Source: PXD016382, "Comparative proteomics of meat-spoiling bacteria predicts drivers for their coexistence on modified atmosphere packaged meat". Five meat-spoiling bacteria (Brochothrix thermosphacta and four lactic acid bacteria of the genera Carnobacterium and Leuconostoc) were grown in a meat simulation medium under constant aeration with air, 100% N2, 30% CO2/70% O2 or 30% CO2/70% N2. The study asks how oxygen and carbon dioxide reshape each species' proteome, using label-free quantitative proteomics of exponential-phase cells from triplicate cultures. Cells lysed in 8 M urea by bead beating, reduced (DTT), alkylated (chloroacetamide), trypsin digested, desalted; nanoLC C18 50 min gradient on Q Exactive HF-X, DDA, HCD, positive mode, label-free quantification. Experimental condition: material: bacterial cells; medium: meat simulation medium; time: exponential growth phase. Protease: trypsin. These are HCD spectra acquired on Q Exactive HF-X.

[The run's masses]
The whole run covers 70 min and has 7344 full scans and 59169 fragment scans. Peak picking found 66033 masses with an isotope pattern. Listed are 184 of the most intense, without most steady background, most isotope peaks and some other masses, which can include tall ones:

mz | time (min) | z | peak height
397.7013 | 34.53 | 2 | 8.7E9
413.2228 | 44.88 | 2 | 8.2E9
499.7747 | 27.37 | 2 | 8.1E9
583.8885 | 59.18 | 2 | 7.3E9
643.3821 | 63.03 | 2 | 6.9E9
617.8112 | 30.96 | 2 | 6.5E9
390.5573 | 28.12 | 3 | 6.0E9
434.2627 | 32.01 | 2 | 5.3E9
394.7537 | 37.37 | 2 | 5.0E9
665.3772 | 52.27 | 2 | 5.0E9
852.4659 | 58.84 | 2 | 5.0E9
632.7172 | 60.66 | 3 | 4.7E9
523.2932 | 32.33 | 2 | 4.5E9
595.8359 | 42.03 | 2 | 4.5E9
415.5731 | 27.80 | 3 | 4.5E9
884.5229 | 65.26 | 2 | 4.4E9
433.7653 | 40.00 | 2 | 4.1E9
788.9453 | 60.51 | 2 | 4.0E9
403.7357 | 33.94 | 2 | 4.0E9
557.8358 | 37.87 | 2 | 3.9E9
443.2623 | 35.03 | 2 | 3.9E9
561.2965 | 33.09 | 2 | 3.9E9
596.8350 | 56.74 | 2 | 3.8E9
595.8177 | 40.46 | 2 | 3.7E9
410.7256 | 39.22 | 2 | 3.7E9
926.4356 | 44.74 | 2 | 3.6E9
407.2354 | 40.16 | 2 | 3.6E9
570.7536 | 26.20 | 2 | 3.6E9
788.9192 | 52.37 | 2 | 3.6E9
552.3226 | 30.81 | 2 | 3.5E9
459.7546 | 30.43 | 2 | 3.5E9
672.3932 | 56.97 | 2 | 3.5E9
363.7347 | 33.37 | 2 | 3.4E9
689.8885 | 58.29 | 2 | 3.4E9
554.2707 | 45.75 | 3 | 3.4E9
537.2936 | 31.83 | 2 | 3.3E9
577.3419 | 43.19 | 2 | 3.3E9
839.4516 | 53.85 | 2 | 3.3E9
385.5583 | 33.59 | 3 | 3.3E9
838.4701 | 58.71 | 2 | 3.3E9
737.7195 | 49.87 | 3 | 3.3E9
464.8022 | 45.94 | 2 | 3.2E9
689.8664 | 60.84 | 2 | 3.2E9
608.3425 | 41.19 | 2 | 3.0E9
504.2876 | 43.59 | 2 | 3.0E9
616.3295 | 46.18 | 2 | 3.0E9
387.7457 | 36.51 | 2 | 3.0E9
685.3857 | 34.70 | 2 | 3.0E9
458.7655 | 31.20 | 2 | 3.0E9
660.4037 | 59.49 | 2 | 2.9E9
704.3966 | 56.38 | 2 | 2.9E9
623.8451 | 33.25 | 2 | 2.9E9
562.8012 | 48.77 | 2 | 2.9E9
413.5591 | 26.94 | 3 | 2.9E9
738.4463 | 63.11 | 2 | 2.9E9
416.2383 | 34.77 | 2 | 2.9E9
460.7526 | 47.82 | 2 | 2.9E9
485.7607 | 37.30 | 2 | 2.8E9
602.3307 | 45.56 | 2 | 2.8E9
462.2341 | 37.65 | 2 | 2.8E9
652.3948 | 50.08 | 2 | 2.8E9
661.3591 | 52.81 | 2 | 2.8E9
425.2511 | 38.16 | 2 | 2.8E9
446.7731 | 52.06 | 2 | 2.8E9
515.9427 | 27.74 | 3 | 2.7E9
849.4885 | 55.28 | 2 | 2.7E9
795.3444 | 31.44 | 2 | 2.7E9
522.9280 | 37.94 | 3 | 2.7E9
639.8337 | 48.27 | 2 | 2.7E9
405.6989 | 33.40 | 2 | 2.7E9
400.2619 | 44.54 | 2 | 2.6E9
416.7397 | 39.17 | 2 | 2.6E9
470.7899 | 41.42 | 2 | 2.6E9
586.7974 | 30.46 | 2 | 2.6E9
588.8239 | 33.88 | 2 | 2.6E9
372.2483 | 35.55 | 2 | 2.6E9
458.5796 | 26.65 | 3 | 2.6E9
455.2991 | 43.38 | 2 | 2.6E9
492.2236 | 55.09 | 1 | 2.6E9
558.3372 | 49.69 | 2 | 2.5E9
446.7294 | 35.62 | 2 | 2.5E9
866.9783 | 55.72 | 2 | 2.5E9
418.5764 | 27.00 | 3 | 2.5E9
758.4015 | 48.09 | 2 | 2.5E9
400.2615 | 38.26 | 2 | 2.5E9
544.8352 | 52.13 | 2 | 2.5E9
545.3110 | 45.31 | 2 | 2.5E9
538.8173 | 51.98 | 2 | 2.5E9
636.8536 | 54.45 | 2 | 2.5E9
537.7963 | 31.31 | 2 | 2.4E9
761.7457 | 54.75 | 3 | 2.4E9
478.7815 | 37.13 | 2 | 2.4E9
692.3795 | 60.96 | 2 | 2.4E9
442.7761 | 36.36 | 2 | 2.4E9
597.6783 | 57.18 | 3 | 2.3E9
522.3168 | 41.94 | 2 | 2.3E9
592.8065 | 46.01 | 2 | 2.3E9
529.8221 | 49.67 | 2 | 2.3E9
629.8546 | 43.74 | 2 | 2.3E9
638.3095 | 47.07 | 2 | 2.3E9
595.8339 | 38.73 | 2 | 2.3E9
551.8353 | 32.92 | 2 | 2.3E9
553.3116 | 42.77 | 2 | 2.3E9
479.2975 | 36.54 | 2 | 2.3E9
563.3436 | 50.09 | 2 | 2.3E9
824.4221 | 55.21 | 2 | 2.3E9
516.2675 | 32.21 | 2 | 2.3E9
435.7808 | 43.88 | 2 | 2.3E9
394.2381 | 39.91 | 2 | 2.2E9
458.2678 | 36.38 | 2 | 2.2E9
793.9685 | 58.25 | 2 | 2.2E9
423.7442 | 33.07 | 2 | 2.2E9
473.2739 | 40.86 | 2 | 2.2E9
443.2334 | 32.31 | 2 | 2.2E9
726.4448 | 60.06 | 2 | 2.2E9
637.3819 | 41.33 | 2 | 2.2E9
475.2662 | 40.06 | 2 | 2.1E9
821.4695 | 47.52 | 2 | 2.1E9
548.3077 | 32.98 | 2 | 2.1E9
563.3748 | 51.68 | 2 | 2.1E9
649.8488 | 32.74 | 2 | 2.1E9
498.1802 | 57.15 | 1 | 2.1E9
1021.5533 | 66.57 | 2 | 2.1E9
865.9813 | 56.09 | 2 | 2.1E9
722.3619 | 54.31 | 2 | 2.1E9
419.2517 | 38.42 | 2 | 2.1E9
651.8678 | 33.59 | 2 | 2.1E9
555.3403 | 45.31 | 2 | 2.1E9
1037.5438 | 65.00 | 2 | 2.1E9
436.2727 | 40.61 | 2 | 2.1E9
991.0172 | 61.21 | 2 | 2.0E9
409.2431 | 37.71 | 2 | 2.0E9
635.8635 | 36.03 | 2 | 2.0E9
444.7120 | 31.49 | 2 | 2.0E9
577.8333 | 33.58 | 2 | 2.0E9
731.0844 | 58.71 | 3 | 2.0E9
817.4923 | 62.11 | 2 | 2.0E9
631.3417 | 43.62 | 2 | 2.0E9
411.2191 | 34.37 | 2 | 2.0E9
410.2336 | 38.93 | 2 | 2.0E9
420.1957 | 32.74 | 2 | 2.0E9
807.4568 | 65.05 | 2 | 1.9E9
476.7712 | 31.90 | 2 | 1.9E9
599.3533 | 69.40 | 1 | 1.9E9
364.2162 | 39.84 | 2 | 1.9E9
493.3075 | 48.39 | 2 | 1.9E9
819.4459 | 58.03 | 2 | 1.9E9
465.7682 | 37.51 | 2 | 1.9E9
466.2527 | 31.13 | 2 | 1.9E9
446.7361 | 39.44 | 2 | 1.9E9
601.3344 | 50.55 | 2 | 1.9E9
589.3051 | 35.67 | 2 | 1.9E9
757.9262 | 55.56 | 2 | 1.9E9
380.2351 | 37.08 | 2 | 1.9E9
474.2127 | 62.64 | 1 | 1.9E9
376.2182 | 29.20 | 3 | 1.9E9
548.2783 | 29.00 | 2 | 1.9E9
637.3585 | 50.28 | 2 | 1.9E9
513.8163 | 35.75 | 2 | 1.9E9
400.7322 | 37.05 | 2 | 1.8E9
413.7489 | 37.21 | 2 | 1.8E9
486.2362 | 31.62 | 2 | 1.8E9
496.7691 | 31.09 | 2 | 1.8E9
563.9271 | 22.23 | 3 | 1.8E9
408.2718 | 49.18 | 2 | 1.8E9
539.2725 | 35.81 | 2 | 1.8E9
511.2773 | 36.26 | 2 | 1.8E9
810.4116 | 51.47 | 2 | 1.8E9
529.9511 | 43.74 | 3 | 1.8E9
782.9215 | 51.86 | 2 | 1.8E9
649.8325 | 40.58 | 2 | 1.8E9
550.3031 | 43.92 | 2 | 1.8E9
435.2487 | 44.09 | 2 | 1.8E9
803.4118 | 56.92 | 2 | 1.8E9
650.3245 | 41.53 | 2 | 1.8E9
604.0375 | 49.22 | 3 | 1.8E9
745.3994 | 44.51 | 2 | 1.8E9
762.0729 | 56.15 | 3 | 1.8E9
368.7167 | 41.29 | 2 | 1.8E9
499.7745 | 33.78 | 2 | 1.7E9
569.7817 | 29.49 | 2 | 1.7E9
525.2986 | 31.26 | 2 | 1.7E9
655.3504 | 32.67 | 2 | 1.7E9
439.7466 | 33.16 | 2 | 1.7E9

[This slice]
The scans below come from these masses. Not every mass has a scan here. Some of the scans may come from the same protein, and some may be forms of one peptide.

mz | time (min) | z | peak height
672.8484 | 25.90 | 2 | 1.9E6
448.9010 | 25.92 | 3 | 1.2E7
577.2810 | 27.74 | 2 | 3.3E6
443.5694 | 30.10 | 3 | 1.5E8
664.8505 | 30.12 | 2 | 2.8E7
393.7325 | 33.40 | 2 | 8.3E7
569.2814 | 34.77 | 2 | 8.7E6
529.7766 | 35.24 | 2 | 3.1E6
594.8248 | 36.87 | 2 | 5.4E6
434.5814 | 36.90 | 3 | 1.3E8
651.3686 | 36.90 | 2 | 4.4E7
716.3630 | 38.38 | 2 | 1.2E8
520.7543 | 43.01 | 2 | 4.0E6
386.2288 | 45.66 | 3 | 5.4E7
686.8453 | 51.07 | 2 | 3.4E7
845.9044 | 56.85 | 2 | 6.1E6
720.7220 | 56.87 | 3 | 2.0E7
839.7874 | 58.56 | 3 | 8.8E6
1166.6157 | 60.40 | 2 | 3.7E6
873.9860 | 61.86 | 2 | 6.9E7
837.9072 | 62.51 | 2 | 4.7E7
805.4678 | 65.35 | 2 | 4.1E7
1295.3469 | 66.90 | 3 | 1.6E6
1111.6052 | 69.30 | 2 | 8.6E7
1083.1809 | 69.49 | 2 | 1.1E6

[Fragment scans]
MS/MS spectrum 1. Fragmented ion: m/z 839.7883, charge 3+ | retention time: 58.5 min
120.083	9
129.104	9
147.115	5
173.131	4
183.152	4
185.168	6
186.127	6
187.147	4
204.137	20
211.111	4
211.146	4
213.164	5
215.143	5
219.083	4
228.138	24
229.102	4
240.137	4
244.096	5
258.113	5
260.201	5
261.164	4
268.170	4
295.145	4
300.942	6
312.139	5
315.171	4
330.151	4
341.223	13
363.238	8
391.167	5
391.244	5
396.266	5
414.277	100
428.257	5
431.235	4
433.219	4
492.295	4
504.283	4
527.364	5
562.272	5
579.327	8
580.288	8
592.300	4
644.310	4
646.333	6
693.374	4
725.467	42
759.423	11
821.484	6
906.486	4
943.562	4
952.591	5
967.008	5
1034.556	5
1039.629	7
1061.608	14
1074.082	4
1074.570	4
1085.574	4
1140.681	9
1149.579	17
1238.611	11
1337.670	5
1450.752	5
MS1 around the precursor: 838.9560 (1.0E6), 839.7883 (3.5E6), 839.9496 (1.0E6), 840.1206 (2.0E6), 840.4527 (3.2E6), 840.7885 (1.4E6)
Matched peaks: 147.115 is y1 | 204.137 is y2 | 414.277 is y4 | 527.364 is y5 | 725.467 is y7 | 363.238 is y7++ | 952.591 is y9 | 1039.629 is y10 | 1140.681 is y11 | 186.127 is b2 | 315.171 is b3 | 428.257 is b4 | 646.333 is b6 | 759.423 is b7 | 906.486 is b8 | 1034.556 is b9 | 1149.579 is b10 | 129.104 is y1-H2O | 396.266 is y4-H2O | 1085.574 is b10-CH4SO | 183.152 is int(IP-CO) | 187.147 is int(TI-CO) | 211.146 is int(IP) | 215.143 is int(TI) | 219.083 is int(AM[+15.9949]) | 228.138 is int(LN) | 229.102 is int(PM) | 244.096 is int(QD) | 261.164 is int(IF) | 268.170 is int(PIG) | 330.151 is int(PMT) | 391.167 is int(FQD) | 433.219 is int(MTSL) | 120.083 is imm(F)
Putative peptide: GKEIAM[+15.9949]IFQDPMTSLNPTIPIGK
Est. probability: 99%
Source protein: ABC transporter ATP-binding protein (oppD, A0A1D2K3E4)

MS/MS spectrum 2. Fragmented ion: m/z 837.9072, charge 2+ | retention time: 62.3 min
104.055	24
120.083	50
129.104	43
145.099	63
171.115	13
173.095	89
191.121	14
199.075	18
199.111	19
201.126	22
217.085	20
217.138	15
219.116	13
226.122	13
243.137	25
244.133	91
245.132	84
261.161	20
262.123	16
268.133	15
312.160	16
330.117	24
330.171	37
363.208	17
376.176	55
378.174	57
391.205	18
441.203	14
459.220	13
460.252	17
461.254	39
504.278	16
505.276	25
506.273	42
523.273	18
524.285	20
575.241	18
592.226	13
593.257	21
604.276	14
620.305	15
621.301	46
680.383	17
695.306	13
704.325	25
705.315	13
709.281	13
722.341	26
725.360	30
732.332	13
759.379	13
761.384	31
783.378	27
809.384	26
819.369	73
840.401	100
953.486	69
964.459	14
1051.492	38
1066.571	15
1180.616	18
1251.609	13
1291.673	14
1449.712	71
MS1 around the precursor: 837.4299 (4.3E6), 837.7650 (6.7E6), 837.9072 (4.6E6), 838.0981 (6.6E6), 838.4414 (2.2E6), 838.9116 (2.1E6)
Matched peaks: 261.161 is y3 | 783.378 is y7 | 840.401 is y8 | 953.486 is y9 | 1066.571 is y10 | 1180.616 is y11 | 217.085 is b2 | 129.104 is y1-H2O | 244.133 is y3-NH3 | 199.075 is b2-H2O | 330.117 is b3-H2O | 104.055 is imm(M) | 120.083 is imm(F)
Putative peptide: ESMFNIIGPYFDGGK
Est. probability: 99%
Source protein: 16S rRNA (Guanine(966)-N(2))-methyltransferase RsmD (rsmD, A0A1D2KPV4)

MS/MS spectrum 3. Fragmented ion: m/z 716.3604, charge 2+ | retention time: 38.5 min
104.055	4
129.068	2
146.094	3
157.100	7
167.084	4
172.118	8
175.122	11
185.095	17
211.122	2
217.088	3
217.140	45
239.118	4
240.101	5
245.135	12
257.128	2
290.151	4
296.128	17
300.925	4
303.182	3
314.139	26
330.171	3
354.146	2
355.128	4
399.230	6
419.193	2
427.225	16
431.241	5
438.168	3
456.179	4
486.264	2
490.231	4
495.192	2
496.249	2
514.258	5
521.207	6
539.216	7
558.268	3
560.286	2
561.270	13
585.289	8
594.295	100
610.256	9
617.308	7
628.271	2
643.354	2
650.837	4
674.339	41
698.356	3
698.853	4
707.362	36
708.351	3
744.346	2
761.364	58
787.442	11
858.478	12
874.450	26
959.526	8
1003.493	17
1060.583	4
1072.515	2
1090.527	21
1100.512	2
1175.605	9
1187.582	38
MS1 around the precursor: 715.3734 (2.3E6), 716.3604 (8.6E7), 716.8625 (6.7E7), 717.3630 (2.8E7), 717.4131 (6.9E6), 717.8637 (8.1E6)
Matched peaks: 175.122 is y1 | 303.182 is y2 | 431.241 is y3 | 560.286 is y4 | 617.308 is y5 | 761.364 is y7 | 874.450 is y8 | 1003.493 is y9 | 1090.527 is y10 | 1187.582 is y11 | 594.295 is y11++ | 650.837 is y12++ | 245.135 is b2 | 558.268 is b5 | 1072.515 is y10-H2O | 585.289 is y11-H2O++ | 217.140 is a2 | 157.100 is int(PS-CO) | 167.084 is int(PS-H2O) | 185.095 is int(PS) | 296.128 is int(PSE-H2O) | 314.139 is int(PSE) | 330.171 is int(SEL) | 427.225 is int(LPSE) | 514.258 is int(PSELS) | 104.055 is imm(M)
Putative peptide: MLPSELSGGEQQR
Est. probability: 99%
Source protein: Cell division ATP-binding protein FtsE (ftsE, A0A1D2LB10)
Further peaks fit a co-eluting peptide: QQDTTAIIAAEDR, 2+, precursor 716.37. Ions: 257.128 is b2 | 290.151 is y2 | 419.193 is y3 | 490.231 is y4 | 561.270 is y5 | 787.442 is y7 | 858.478 is y8 | 959.526 is y9 | 1060.583 is y10 | 1175.605 is y11

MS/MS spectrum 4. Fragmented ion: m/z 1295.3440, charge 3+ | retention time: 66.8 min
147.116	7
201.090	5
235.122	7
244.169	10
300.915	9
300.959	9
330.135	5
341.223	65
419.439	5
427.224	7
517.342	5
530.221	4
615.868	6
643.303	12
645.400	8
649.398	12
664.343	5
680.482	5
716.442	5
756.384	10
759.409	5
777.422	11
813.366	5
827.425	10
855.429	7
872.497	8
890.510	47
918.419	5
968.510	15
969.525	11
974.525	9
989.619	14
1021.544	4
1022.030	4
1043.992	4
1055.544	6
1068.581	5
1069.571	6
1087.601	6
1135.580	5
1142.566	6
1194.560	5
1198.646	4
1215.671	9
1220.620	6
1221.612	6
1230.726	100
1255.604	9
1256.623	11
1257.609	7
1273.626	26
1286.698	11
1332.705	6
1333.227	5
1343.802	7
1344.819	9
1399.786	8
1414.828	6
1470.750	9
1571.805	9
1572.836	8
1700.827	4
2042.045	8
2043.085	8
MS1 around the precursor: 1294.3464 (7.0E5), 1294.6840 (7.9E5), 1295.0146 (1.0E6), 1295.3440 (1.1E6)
Matched peaks: 147.116 is y1 | 244.169 is y2 | 341.223 is y3 | 680.482 is y6 | 989.619 is y9 | 1230.726 is y12 | 615.868 is y12++ | 1343.802 is y13 | 235.122 is b2 | 855.429 is b7 | 968.510 is b8 | 1055.544 is b9 | 1142.566 is b10 | 1273.626 is b11 | 1255.604 is b11-H2O | 427.224 is int(PSLE) | 649.398 is int(PPDLLI)
Putative peptide: HPYTWGLISSMPSLESSTESLYAIPGSPPDLLIPPK with an M+3 precursor
Est. probability: 90%
Source protein: ABC transporter ATP-binding protein (oppD, A0A1D2K3E4)

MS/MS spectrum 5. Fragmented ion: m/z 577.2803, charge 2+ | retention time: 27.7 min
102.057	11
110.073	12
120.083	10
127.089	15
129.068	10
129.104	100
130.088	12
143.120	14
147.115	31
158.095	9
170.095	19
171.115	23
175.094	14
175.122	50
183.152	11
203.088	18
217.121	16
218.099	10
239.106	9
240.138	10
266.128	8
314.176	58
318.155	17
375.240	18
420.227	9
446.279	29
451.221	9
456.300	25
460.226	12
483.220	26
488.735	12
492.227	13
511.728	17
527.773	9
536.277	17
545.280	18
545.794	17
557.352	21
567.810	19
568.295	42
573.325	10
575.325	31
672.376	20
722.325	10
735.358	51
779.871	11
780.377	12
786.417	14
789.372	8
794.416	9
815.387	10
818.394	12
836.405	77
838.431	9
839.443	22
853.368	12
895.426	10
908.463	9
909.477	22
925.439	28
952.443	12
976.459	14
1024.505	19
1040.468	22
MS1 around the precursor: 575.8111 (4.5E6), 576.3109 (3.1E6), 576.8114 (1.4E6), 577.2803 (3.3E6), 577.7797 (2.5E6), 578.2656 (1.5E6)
Matched peaks: 175.122 is y1 | 375.240 is y3 | 446.279 is y4 | 575.325 is y5 | 735.358 is y6 | 836.405 is y7 | 492.227 is y8++ | 1040.468 is y9 | 171.115 is b2 | 318.155 is b3 | 158.095 is y1-NH3 | 818.394 is y7-H2O | 460.226 is y8-CH4SO++ | 483.220 is y8-H2O++ | 511.728 is y9-H2O++ | 143.120 is a2 | 545.280 is prec-CH4SO++ | 102.057 is imm(E)
Putative peptide: LGM[+15.9949]TC[+57.0215]EATVR
Est. probability: 99%
Source protein: N-acetyltransferase (CNY62_11580, A0A1D2KW54)

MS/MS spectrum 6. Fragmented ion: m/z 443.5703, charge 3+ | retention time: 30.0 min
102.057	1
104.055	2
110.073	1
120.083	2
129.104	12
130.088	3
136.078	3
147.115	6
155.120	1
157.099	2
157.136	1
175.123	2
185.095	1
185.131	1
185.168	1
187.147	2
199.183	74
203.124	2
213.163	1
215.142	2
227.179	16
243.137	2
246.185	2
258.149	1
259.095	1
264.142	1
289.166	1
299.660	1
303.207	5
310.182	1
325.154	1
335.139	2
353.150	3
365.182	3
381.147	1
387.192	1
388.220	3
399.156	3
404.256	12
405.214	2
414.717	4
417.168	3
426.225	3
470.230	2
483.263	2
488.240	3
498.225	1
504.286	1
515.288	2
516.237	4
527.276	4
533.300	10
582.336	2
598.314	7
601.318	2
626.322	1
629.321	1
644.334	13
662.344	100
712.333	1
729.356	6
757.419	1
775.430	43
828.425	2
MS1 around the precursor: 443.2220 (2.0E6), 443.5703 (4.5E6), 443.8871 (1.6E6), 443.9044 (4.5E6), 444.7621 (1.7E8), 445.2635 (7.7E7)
Matched peaks: 175.123 is y1 | 289.166 is y2 | 426.225 is y3 | 527.276 is y4 | 264.142 is y4++ | 598.314 is y5 | 299.660 is y5++ | 729.356 is y6 | 365.182 is y6++ | 828.425 is y7 | 414.717 is y7++ | 712.333 is y6-NH3 | 483.263 is b5-H2O | 582.336 is b6-H2O | 104.055 is imm(M) | 110.073 is imm(H)
Putative peptide: QGTTIVMATHNR
Est. probability: 90%
Source protein: Cell division ATP-binding protein FtsE (ftsE, A0A1D2LB10)

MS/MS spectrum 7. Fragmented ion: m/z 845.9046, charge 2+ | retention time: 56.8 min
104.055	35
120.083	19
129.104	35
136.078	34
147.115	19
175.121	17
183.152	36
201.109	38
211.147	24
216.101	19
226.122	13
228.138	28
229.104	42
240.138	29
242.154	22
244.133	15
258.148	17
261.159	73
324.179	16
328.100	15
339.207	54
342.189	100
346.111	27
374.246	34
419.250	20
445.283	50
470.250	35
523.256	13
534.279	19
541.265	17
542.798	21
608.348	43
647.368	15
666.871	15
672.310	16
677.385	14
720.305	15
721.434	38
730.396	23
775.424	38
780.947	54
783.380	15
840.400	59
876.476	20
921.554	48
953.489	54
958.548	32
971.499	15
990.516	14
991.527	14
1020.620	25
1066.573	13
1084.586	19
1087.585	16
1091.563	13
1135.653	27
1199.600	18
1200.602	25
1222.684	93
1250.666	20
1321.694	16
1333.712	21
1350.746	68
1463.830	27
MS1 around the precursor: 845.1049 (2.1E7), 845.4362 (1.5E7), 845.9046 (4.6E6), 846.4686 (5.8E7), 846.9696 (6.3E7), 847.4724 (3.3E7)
Against scan 2, the neutral mass is about 15.99 Da heavier. Shared peaks include scan 2's y3, y7, y8, y9 and y10.
Matched peaks: 147.115 is y1 | 261.159 is y3 | 523.256 is y5 | 783.380 is y7 | 840.400 is y8 | 953.489 is y9 | 1066.573 is y10 | 129.104 is y1-H2O | 244.133 is y3-NH3 | 346.111 is b3-H2O | 104.055 is imm(M) | 120.083 is imm(F) | 136.078 is imm(Y)
Putative peptide: ESM[+15.9949]FNIIGPYFDGGK
Est. probability: 99%
Source protein: 16S rRNA (Guanine(966)-N(2))-methyltransferase RsmD (rsmD, A0A1D2KPV4)
Further peaks fit a co-eluting peptide: MPIQSDVTVLYALNK, 2+, precursor 846.47. Ions: 229.104 is b2 | 342.189 is b3 | 374.246 is y3 | 445.283 is y4 | 470.250 is b4 | 608.348 is y5 | 672.310 is b6 | 721.434 is y6 | 921.554 is y8 | 971.499 is b9 | 1020.620 is y9 | 1084.586 is b10 | 1135.653 is y10 | 1222.684 is y11 | 1350.746 is y12 | 1463.830 is y13

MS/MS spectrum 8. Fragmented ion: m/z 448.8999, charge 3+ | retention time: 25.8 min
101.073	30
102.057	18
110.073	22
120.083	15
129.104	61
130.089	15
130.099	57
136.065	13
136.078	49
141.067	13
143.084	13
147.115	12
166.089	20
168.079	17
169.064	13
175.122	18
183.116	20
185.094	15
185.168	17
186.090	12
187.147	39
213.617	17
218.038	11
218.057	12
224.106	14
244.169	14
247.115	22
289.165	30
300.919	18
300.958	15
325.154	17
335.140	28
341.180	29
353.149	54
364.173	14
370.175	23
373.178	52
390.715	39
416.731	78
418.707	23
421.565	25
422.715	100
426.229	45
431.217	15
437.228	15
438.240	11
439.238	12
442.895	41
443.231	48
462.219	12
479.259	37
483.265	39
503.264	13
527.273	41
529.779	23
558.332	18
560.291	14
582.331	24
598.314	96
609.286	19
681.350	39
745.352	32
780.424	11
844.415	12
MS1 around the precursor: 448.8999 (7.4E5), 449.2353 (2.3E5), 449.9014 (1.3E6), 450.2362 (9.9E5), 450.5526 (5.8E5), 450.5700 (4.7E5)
Compared with scan 6, this peptide measures about 15.99 Da heavier. Shared peaks include that scan's y1, y2, y3, y4 and y5. Shifted by that mass, divided by the ion's charge: that scan's y6 to 745.352, y6++ to 373.178, y7 to 844.415, y7++ to 422.715.
Matched peaks: 175.122 is y1 | 289.165 is y2 | 426.229 is y3 | 213.617 is y3++ | 527.273 is y4 | 598.314 is y5 | 745.352 is y6 | 373.178 is y6++ | 844.415 is y7 | 422.715 is y7++ | 479.259 is y8++ | 529.779 is y9++ | 186.090 is b2 | 681.350 is y6-CH4SO | 341.180 is y6-CH4SO++ | 364.173 is y6-H2O++ | 780.424 is y7-CH4SO | 390.715 is y7-CH4SO++ | 168.079 is b2-H2O | 169.064 is b2-NH3 | 370.175 is b4-H2O | 483.265 is b5-H2O | 582.331 is b6-H2O | 101.073 is a1 | 442.895 is prec-H2O+++ | 443.231 is prec-NH3+++ | 247.115 is int(VM[+15.9949]) | 110.073 is imm(H)
Putative peptide: QGTTIVM[+15.9949]ATHNR
Est. probability: 99%
Source protein: Cell division ATP-binding protein FtsE (ftsE, A0A1D2LB10)

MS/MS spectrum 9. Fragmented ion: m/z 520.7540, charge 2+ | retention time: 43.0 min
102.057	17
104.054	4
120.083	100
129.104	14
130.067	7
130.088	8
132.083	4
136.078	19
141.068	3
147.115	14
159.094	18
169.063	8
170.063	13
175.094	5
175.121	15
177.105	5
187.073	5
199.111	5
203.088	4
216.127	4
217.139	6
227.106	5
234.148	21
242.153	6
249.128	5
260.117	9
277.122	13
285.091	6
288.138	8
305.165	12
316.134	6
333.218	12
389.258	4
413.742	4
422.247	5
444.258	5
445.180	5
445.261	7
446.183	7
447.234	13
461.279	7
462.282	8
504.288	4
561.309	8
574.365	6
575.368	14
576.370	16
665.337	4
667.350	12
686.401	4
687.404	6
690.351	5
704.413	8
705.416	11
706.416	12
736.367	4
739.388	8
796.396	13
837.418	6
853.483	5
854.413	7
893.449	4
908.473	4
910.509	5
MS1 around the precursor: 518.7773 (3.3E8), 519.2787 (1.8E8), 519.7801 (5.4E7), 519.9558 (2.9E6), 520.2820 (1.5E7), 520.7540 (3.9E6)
Matched peaks: 147.115 is y1 | 422.247 is y3 | 739.388 is y6 | 854.413 is y7 | 130.088 is y1-NH3 | 665.337 is y5-NH3 | 120.083 is imm(F) | 136.078 is imm(Y) | 159.094 is imm(W)
Putative peptide: WDGPYFQK
Est. probability: 95%
Source protein: N-acetyltransferase (CNY62_11580, A0A1D2KW54)

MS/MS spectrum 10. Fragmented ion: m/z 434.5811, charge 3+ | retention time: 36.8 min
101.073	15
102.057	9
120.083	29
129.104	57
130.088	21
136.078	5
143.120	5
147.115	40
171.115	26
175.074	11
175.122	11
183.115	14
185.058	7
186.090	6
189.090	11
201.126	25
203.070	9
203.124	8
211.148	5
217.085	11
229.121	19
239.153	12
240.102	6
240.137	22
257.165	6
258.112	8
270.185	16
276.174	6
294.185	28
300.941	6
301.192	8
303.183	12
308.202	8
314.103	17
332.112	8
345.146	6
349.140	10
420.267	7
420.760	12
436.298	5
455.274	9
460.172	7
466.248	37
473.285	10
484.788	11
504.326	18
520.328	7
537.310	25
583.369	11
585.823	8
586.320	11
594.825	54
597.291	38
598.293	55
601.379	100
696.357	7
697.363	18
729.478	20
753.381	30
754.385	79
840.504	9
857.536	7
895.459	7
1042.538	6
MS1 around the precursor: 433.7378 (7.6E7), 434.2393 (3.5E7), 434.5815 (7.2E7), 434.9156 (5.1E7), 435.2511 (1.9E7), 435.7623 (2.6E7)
Matched peaks: 147.115 is y1 | 294.185 is y2 | 504.326 is y4 | 601.379 is y5 | 301.192 is y5++ | 729.478 is y6 | 857.536 is y7 | 537.310 is y9++ | 594.825 is y10++ | 229.121 is b2 | 895.459 is b8 | 129.104 is y1-H2O | 130.088 is y1-NH3 | 276.174 is y2-H2O | 840.504 is y7-NH3 | 420.760 is y7-NH3++ | 484.788 is y8-H2O++ | 585.823 is y10-H2O++ | 201.126 is a2 | 308.202 is int(PPL) | 314.103 is int(DSE-H2O) | 332.112 is int(DSE) | 345.146 is int(SEQ) | 436.298 is int(KPPL) | 455.274 is int(PPLF) | 460.172 is int(DSEQ) | 101.073 is imm(Q) | 102.057 is imm(E) | 120.083 is imm(F) | 586.320 is y10-H2O++ isotope
Putative peptide: IDSEQKPPLFK
Est. probability: 99%
Source protein: ABC transporter ATP-binding protein (oppD, A0A1D2K3E4)
Further peaks fit a co-eluting peptide: IGVMYAGR, 2+, precursor 433.74. Ions: 171.115 is b2 | 175.122 is y1 | 270.185 is b3 | 303.183 is y3 | 466.248 is y4 | 597.291 is y5 | 696.357 is y6 | 753.381 is y7

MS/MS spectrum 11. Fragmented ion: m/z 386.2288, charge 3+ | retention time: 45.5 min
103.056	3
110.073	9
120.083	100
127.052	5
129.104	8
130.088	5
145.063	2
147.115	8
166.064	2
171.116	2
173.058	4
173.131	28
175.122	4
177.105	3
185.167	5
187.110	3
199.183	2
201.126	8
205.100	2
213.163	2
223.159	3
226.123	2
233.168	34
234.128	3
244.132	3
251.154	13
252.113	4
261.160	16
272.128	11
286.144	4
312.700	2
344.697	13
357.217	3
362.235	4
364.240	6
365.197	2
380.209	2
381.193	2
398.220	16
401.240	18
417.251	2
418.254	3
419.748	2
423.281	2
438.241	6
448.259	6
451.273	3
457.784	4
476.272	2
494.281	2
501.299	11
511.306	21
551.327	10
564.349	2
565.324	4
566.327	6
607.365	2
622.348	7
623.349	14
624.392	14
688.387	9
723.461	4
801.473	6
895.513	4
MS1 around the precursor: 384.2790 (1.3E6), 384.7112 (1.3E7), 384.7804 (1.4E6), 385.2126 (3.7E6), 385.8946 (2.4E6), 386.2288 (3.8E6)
Matched peaks: 147.115 is y1 | 398.220 is y3 | 511.306 is y4 | 624.392 is y5 | 312.700 is y5++ | 723.461 is y6 | 362.235 is y6++ | 419.748 is y7++ | 261.160 is b2 | 895.513 is b8 | 448.259 is b8++ | 129.104 is y1-H2O | 130.088 is y1-NH3 | 244.132 is y2-NH3 | 380.209 is y3-H2O | 381.193 is y3-NH3 | 494.281 is y4-NH3 | 607.365 is y5-NH3 | 233.168 is a2 | 145.063 is int(GD-CO) | 171.116 is int(IG) | 173.058 is int(GD) | 185.167 is int(VI-CO) | 213.163 is int(VI) | 223.159 is int(LH-CO) | 251.154 is int(LH) | 252.113 is int(HN) | 272.128 is int(GDV) | 286.144 is int(IGD) | 364.240 is int(ILH) | 365.197 is int(LHN) | 110.073 is imm(H) | 120.083 is imm(F)
Putative peptide: FIGDVILHNK with an M+1 precursor
Est. probability: 90%
Source protein: Lipid II isoglutaminyl synthase (glutamine-hydrolyzing) subunit GatD (gatD, A0A2X0RZ09)

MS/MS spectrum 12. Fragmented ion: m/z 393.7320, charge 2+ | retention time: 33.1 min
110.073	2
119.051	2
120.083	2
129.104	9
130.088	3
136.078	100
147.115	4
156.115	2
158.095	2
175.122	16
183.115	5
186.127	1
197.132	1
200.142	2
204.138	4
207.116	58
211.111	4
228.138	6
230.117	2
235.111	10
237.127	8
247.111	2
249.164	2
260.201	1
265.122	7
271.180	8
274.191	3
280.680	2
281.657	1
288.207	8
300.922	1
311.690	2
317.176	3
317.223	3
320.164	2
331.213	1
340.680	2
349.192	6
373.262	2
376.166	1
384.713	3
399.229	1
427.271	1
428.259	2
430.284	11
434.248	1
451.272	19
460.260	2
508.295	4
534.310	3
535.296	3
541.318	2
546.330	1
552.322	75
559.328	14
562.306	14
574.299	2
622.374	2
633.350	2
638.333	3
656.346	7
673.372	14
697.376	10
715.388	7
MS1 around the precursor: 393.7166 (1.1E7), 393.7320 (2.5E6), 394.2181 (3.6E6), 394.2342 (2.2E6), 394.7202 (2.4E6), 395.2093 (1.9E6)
Matched peaks: 274.191 is y2 | 373.262 is y3 | 430.284 is y4 | 559.328 is y5 | 673.372 is y6 | 228.138 is b2 | 541.318 is y5-H2O | 656.346 is y6-NH3 | 211.111 is b2-NH3 | 200.142 is a2
Putative peptide: LNEGVRV
Est. probability: 90%
Source protein: ABC transporter ATP-binding protein (oppD, A0A1D2K3E4)

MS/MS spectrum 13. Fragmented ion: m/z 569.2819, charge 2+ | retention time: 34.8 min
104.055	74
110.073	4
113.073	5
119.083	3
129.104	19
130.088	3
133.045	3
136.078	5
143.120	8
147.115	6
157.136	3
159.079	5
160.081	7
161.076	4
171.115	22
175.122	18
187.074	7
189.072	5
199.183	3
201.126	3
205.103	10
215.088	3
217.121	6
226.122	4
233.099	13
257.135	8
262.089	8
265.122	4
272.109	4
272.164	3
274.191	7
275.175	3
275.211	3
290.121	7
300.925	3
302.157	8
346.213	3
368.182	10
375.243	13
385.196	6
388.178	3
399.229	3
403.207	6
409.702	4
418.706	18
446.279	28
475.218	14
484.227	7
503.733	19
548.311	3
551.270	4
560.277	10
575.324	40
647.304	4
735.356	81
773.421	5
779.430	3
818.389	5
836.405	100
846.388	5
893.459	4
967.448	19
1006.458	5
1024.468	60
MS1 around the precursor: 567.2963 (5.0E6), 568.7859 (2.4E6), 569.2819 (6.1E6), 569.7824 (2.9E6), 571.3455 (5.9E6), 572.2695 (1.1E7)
Compared with scan 5, the neutral mass is about 16.00 Da lighter. Recurring here: that scan's b2, y1, y3, y4, y5, y6 and y7. Shifted by that mass, divided by the ion's charge: that scan's b3 to 302.157, y8++ to 484.227, y9 to 1024.468.
Matched peaks: 175.122 is y1 | 274.191 is y2 | 375.243 is y3 | 446.279 is y4 | 575.324 is y5 | 735.356 is y6 | 368.182 is y6++ | 836.405 is y7 | 418.706 is y7++ | 967.448 is y8 | 484.227 is y8++ | 1024.468 is y9 | 171.115 is b2 | 302.157 is b3 | 403.207 is b4 | 818.389 is y7-H2O | 409.702 is y7-H2O++ | 475.218 is y8-H2O++ | 1006.458 is y9-H2O | 503.733 is y9-H2O++ | 385.196 is b4-H2O | 143.120 is a2 | 560.277 is prec-H2O++ | 161.076 is int(GM-CO) | 189.072 is int(GM) | 201.126 is int(TV) | 205.103 is int(MT-CO) | 215.088 is int(MT-H2O) | 233.099 is int(MT) | 262.089 is int(TC[+57.0215]) | 272.109 is int(GMT-H2O) | 272.164 is int(ATV) | 290.121 is int(GMT) | 104.055 is imm(M) | 133.045 is imm(C(cam))
Putative peptide: LGMTC[+57.0215]EATVR
Est. probability: 99%
Source protein: N-acetyltransferase (CNY62_11580, A0A1D2KW54)

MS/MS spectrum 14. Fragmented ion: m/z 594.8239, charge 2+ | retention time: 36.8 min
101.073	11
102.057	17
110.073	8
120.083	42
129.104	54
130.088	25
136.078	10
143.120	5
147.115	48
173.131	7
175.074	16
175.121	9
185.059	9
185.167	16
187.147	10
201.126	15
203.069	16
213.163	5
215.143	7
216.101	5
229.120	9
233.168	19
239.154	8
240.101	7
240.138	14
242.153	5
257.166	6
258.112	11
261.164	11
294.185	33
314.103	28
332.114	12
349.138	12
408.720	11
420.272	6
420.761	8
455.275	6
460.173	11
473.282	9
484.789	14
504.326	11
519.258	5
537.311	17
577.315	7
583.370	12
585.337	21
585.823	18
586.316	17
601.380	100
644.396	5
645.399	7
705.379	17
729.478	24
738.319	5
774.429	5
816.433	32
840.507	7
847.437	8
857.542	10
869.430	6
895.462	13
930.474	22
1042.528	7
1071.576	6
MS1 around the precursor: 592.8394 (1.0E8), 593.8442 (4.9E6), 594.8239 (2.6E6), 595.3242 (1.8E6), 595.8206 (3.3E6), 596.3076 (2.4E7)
Against scan 10, this peptide measures about 113.09 Da lighter. The two peak together, so the shorter may have broken off the longer in the ion source. Shared peaks include that scan's y1, y2, y4, y5, y6, y7 and y9++.
Matched peaks: 147.115 is y1 | 294.185 is y2 | 504.326 is y4 | 601.380 is y5 | 729.478 is y6 | 857.542 is y7 | 537.311 is y9++ | 203.069 is b2 | 332.114 is b3 | 460.173 is b4 | 895.462 is b8 | 1042.528 is b9 | 129.104 is y1-H2O | 130.088 is y1-NH3 | 840.507 is y7-NH3 | 420.761 is y7-NH3++ | 484.789 is y8-H2O++ | 185.059 is b2-H2O | 314.103 is b3-H2O | 175.074 is a2 | 585.823 is prec-H2O++ | 586.316 is prec-NH3++ | 233.168 is int(LF-CO) | 240.101 is int(EQ-H2O) | 257.166 is int(QK) | 258.112 is int(EQ) | 261.164 is int(LF) | 455.275 is int(PPLF) | 101.073 is imm(Q) | 102.057 is imm(E) | 120.083 is imm(F)
Putative peptide: DSEQKPPLFK
Est. probability: 99%
Source protein: ABC transporter ATP-binding protein (oppD, A0A1D2K3E4)

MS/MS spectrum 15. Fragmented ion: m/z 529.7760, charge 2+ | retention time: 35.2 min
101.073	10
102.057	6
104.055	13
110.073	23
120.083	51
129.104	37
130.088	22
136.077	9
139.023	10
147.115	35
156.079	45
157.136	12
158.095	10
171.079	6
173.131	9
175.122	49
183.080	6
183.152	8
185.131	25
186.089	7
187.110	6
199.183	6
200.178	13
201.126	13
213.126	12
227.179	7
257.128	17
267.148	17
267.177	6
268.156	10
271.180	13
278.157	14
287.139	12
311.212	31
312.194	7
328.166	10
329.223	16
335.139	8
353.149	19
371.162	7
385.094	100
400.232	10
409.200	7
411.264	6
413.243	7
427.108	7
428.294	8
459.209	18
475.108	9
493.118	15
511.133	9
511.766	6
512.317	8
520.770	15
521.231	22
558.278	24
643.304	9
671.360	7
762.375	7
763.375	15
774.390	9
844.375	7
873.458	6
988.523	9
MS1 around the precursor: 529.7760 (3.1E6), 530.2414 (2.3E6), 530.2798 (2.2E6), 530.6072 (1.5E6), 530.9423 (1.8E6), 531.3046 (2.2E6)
Relative to scan 6, this peptide measures about 270.15 Da lighter. Moved by the same mass: that scan's y3 to 156.079 (y1 here), y4 to 257.128 (y2 here), y5 to 328.166 (y3 here), y6 to 459.209 (y4 here), y7 to 558.278 (y5 here).
Matched peaks: 156.079 is y1 | 257.128 is y2 | 328.166 is y3 | 459.209 is y4 | 558.278 is y5 | 671.360 is y6 | 873.458 is y8 | 186.089 is b2 | 287.139 is b3 | 371.162 is b4-NH3 | 101.073 is a1 | 158.095 is a2 | 520.770 is prec-H2O++ | 104.055 is imm(M) | 110.073 is imm(H)
Putative peptide: QGTTIVMATH
Est. probability: 99%
Source protein: Cell division ATP-binding protein FtsE (ftsE, A0A1D2LB10)

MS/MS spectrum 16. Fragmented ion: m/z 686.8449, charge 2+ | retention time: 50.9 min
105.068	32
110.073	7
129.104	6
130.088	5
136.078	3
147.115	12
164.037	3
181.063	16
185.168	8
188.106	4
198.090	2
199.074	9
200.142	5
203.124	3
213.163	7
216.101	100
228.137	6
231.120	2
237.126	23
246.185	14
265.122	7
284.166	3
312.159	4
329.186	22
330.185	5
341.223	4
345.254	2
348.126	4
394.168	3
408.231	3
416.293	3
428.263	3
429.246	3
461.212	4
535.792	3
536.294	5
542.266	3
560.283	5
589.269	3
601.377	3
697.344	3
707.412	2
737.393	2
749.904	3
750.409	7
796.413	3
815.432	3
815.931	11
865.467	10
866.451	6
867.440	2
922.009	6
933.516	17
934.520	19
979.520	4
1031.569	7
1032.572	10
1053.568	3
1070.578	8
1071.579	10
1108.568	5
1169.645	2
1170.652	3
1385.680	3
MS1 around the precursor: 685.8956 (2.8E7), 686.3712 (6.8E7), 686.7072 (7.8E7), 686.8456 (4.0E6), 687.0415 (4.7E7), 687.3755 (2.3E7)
Matched peaks: 147.115 is y1 | 408.231 is y4 | 737.393 is y7 | 979.520 is y9 | 1108.568 is y10 | 265.122 is b2 | 394.168 is b3 | 129.104 is y1-H2O | 130.088 is y1-NH3 | 237.126 is a2 | 136.078 is imm(Y)
Putative peptide: TYELEDTIGGFK
Est. probability: 90%
Source protein: 16S rRNA (Guanine(966)-N(2))-methyltransferase RsmD (rsmD, A0A1D2KPV4)
Further peaks fit a co-eluting peptide: SQIVMSELVHPEYQAVVK, 3+, precursor 686.37. Ions: 216.101 is b2 | 246.185 is y2 | 329.186 is b3 | 345.254 is y3 | 416.293 is y4 | 933.516 is y8 | 1070.578 is y9 | 1169.645 is y10

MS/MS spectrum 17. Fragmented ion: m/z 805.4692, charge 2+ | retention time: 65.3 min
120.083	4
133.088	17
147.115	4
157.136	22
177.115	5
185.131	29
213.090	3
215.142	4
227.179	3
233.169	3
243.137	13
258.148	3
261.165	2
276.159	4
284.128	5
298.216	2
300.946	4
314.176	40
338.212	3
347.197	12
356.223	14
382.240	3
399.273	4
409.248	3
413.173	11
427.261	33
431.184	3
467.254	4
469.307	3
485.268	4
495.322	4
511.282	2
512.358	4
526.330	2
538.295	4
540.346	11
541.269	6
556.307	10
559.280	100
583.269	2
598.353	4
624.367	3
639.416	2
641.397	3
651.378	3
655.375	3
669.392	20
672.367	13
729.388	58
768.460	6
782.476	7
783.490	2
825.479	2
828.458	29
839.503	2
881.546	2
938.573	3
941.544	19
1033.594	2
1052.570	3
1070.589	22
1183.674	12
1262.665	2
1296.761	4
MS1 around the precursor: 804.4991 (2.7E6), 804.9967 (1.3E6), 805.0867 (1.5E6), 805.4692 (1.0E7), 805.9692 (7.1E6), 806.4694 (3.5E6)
Matched peaks: 147.115 is y1 | 276.159 is y2 | 347.197 is y3 | 559.280 is y5 | 672.367 is y6 | 729.388 is y7 | 828.458 is y8 | 941.544 is y9 | 1070.589 is y10 | 1183.674 is y11 | 1296.761 is y12 | 185.131 is b2 | 314.176 is b3 | 427.261 is b4 | 540.346 is b5 | 669.392 is b6 | 782.476 is b7 | 881.546 is b8 | 938.573 is b9 | 258.148 is y2-H2O | 541.269 is y5-H2O | 1052.570 is y10-H2O | 409.248 is b4-H2O | 651.378 is b6-H2O | 157.136 is a2 | 641.397 is a6 | 213.090 is int(PD) | 215.142 is int(IE-CO) | 227.179 is int(LL) | 243.137 is int(IE) | 284.128 is int(PDA) | 338.212 is int(IEL-H2O) | 356.223 is int(IEL) | 413.173 is int(PDAE) | 469.307 is int(IELL) | 485.268 is int(ELLE)
Putative peptide: AIELLELVGIPDAEK
Est. probability: 99%
Source protein: ABC transporter ATP-binding protein (oppD, A0A1D2K3E4)

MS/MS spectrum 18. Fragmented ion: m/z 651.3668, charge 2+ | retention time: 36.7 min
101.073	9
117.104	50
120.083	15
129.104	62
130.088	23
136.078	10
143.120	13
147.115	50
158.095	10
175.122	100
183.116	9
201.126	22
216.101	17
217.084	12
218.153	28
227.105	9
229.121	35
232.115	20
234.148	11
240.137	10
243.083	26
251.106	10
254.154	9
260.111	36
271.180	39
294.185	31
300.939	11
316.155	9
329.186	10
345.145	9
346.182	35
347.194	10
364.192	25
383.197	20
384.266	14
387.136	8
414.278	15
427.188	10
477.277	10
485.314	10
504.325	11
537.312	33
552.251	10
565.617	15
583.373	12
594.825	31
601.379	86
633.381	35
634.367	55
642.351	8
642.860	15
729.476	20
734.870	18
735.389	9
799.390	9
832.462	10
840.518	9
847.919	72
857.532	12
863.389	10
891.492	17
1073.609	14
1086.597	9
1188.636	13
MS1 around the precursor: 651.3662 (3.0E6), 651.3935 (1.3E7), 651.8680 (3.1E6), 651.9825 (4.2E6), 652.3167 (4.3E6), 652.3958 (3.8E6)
Same neutral mass as scan 10, at another charge and at about the same time. The peaks in common include that scan's y1, y2, y4, y5, y6, y7, y9++ and y10++.
Matched peaks: 147.115 is y1 | 294.185 is y2 | 504.325 is y4 | 601.379 is y5 | 729.476 is y6 | 857.532 is y7 | 1073.609 is y9 | 537.312 is y9++ | 1188.636 is y10 | 594.825 is y10++ | 229.121 is b2 | 316.155 is b3 | 129.104 is y1-H2O | 130.088 is y1-NH3 | 427.188 is b4-H2O | 201.126 is a2 | 642.860 is prec-NH3++ | 345.145 is int(SEQ) | 101.073 is imm(Q) | 120.083 is imm(F)
Putative peptide: IDSEQKPPLFK
Est. probability: 99%
Source protein: ABC transporter ATP-binding protein (oppD, A0A1D2K3E4)

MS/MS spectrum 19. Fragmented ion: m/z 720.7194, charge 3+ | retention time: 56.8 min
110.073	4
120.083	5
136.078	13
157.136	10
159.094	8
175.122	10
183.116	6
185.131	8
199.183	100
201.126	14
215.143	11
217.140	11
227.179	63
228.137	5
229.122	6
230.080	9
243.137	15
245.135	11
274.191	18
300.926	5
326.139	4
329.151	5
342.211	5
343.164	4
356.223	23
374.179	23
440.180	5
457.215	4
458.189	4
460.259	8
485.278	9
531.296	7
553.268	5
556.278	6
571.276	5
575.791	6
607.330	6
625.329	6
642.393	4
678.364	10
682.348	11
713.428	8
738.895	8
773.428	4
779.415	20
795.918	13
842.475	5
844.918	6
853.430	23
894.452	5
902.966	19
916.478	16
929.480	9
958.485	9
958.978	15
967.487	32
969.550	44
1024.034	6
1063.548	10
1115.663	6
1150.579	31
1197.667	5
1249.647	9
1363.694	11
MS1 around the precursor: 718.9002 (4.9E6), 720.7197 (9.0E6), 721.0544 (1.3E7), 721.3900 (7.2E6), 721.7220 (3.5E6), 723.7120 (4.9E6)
Matched peaks: 175.122 is y1 | 274.191 is y2 | 460.259 is y4 | 531.296 is y5 | 678.364 is y6 | 779.415 is y7 | 916.478 is y8 | 1063.548 is y9 | 1150.579 is y10 | 575.791 is y10++ | 1249.647 is y11 | 625.329 is y11++ | 1363.694 is y12 | 682.348 is y12++ | 738.895 is y13++ | 795.918 is y14++ | 853.430 is y15++ | 902.966 is y16++ | 967.487 is y17++ | 1024.034 is y18++ | 227.179 is b2 | 356.223 is b3 | 844.918 is y15-NH3++ | 958.485 is y17-H2O++ | 958.978 is y17-NH3++ | 199.183 is a2 | 201.126 is int(EV-CO) | 215.143 is int(LE-CO) | 228.137 is int(NL) | 229.122 is int(EV) | 230.080 is int(DN) | 243.137 is int(LE) | 329.151 is int(VDN) | 343.164 is int(DNL) | 110.073 is imm(H) | 120.083 is imm(F)
Putative peptide: ILEVDNLNVSFHTFAGEVR
Est. probability: 99%
Source protein: ABC transporter ATP-binding protein (oppD, A0A1D2K3E4)

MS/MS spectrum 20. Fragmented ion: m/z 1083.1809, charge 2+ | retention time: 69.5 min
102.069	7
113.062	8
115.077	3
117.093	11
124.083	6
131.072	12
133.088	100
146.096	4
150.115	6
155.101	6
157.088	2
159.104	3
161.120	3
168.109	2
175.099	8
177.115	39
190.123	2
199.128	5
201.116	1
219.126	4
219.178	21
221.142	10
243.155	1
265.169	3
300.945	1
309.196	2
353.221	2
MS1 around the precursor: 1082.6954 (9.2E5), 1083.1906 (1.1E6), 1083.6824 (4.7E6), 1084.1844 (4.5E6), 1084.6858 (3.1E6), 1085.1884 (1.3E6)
Matched peaks: none made
Putative peptide: none found

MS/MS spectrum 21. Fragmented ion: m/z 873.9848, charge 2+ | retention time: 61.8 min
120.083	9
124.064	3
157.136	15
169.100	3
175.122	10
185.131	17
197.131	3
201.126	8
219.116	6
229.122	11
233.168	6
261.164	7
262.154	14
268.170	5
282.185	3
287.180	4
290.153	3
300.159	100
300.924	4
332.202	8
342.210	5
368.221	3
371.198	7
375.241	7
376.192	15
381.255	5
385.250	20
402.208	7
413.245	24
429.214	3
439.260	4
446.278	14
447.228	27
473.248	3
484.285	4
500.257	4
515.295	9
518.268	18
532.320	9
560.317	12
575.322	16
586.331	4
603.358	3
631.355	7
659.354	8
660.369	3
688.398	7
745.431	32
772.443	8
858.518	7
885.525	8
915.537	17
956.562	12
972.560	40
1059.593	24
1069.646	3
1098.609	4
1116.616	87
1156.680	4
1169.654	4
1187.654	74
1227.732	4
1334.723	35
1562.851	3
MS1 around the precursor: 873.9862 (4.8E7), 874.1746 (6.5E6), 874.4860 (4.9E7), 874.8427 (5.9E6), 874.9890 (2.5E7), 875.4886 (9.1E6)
Matched peaks: 175.122 is y1 | 262.154 is y2 | 375.241 is y3 | 446.278 is y4 | 575.322 is y5 | 745.431 is y7 | 858.518 is y8 | 915.537 is y9 | 972.560 is y10 | 1059.593 is y11 | 1116.616 is y12 | 1187.654 is y13 | 1334.723 is y14 | 1562.851 is y16 | 185.131 is b2 | 300.159 is b3 | 413.245 is b4 | 560.317 is b5 | 631.355 is b6 | 1098.609 is y12-H2O | 1169.654 is y13-H2O | 659.354 is y14-NH3++ | 157.136 is a2 | 385.250 is a4 | 532.320 is a5 | 603.358 is a6 | 201.126 is int(LS) | 219.116 is int(FA) | 229.122 is int(LD) | 233.168 is int(LF-CO) | 261.164 is int(LF) | 332.202 is int(LFA) | 342.210 is int(LDL) | 371.198 is int(GIEA) | 376.192 is int(DLF) | 447.228 is int(DLFA) | 120.083 is imm(F)
Putative peptide: ALDLFAGSGGLGIEALSR
Est. probability: 99%
Source protein: 16S rRNA (Guanine(966)-N(2))-methyltransferase RsmD (rsmD, A0A1D2KPV4)

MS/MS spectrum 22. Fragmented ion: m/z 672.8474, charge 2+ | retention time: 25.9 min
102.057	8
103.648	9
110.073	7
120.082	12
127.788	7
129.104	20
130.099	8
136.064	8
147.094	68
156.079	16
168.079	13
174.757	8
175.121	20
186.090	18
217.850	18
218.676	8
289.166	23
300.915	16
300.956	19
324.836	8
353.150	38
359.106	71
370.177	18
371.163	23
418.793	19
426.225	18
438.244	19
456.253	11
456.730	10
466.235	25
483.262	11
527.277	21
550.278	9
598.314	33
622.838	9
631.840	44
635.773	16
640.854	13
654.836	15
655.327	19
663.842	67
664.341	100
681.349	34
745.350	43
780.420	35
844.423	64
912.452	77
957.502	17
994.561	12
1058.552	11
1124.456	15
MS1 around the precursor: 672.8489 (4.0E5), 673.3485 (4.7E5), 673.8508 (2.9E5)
The same neutral mass as scan 8, at another charge and at about the same time. Shared peaks include scan 8's b2, y1, y2, y3, y4, y5, y6 and y7.
Matched peaks: 175.121 is y1 | 289.166 is y2 | 426.225 is y3 | 527.277 is y4 | 598.314 is y5 | 745.350 is y6 | 844.423 is y7 | 957.502 is y8 | 1058.552 is y9 | 186.090 is b2 | 681.349 is y6-CH4SO | 780.420 is y7-CH4SO | 994.561 is y9-CH4SO | 168.079 is b2-H2O | 370.177 is b4-H2O | 371.163 is b4-NH3 | 483.262 is b5-H2O | 663.842 is prec-H2O++ | 664.341 is prec-NH3++ | 110.073 is imm(H)
Putative peptide: QGTTIVM[+15.9949]ATHNR
Est. probability: 99%
Source protein: Cell division ATP-binding protein FtsE (ftsE, A0A1D2LB10)

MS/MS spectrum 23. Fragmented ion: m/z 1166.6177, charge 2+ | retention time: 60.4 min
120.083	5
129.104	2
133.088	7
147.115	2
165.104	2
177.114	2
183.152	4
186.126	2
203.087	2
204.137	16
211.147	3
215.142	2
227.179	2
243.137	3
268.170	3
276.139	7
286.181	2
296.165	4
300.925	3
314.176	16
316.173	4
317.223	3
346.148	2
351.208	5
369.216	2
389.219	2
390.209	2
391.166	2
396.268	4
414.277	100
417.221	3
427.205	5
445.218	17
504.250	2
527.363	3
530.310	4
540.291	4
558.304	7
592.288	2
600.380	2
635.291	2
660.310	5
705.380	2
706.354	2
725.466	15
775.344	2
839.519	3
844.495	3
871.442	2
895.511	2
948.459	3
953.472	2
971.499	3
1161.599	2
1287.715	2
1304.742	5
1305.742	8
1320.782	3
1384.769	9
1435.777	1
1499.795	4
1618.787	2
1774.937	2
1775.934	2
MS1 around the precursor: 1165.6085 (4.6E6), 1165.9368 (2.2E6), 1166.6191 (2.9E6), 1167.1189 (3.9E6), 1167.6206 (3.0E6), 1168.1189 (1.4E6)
Against scan 1, this peptide measures about 185.12 Da lighter. The peaks in common include scan 1's y1, y2, y4, y5 and y7. Shifted by that mass: scan 1's b4 to 243.137 (b2 here).
Matched peaks: 147.115 is y1 | 204.137 is y2 | 317.223 is y3 | 414.277 is y4 | 527.363 is y5 | 725.466 is y7 | 1287.715 is y12 | 1384.769 is y13 | 1499.795 is y14 | 1774.937 is y16 | 243.137 is b2 | 314.176 is b3 | 445.218 is b4 | 558.304 is b5 | 705.380 is b6 | 948.459 is b8 | 129.104 is y1-H2O | 186.126 is y2-H2O | 396.268 is y4-H2O | 296.165 is b3-H2O | 427.205 is b4-H2O | 540.291 is b5-H2O | 215.142 is a2 | 286.181 is a3 | 417.221 is a4 | 530.310 is a5 | 183.152 is int(IP-CO) | 203.087 is int(AM) | 211.147 is int(IP) | 268.170 is int(PIG) | 276.139 is int(FQ) | 316.173 is int(IAM) | 346.148 is int(PM[+15.9949]T) | 391.166 is int(FQD) | 504.250 is int(IFQD) | 660.310 is int(PM[+15.9949]TSLN) | 120.083 is imm(F) | 1775.934 is y16 isotope
Putative peptide: EIAMIFQDPM[+15.9949]TSLNPTIPIGK
Est. probability: 99%
Source protein: ABC transporter ATP-binding protein (oppD, A0A1D2K3E4)

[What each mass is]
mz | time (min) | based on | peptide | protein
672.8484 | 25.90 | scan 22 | QGTTIVM[+15.9949]ATHNR | ftsE
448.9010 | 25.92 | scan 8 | QGTTIVM[+15.9949]ATHNR | ftsE
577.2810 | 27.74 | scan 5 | LGM[+15.9949]TC[+57.0215]EATVR | N-acetyltransferase (A0A1D2KW54)
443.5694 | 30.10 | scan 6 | QGTTIVMATHNR | ftsE
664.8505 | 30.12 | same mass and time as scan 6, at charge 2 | QGTTIVMATHNR | ftsE
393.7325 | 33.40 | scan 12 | LNEGVRV | oppD
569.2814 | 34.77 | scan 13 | LGMTC[+57.0215]EATVR | N-acetyltransferase (A0A1D2KW54)
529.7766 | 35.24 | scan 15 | QGTTIVMATH | ftsE
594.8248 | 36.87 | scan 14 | DSEQKPPLFK | oppD
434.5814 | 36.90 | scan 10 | IDSEQKPPLFK | oppD
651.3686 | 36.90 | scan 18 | IDSEQKPPLFK | oppD
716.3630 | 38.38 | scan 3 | MLPSELSGGEQQR | ftsE
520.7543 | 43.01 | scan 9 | WDGPYFQK | N-acetyltransferase (A0A1D2KW54)
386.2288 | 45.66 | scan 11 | FIGDVILHNK with an M+1 precursor | gatD
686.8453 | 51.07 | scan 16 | TYELEDTIGGFK | rsmD
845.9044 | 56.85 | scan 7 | ESM[+15.9949]FNIIGPYFDGGK | rsmD
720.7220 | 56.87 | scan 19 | ILEVDNLNVSFHTFAGEVR | oppD
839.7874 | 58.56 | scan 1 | GKEIAM[+15.9949]IFQDPMTSLNPTIPIGK | oppD
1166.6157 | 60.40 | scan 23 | EIAMIFQDPM[+15.9949]TSLNPTIPIGK | oppD
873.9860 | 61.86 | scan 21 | ALDLFAGSGGLGIEALSR | rsmD
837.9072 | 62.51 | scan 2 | ESMFNIIGPYFDGGK | rsmD
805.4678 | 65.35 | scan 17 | AIELLELVGIPDAEK | oppD
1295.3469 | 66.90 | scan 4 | HPYTWGLISSMPSLESSTESLYAIPGSPPDLLIPPK with an M+3 precursor | oppD
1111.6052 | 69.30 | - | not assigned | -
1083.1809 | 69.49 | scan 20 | not assigned | -

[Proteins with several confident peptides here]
- Scans 1, 4, 10, 12, 14, 17, 18, 19 and 23: 8 peptides of ABC transporter ATP-binding protein (oppD, A0A1D2K3E4). These scans cover residues 6-24, 92-114, 135-149, 251-286, 300-310 and 345-351 of its 351 residues.
- Scans 2, 7, 16 and 21: 3 peptides of 16S rRNA (Guanine(966)-N(2))-methyltransferase RsmD (rsmD, A0A1D2KPV4). These scans cover residues 30-62 and 154-165 of its 184 residues.
- Scans 3, 6, 8, 15 and 22: 3 peptides of Cell division ATP-binding protein FtsE (ftsE, A0A1D2LB10). These scans cover residues 133-145 and 186-197 of its 228 residues.
- Scans 5, 9 and 13: 2 peptides of N-acetyltransferase (CNY62_11580, A0A1D2KW54). These scans cover residues 34-41 and 145-154 of its 181 residues.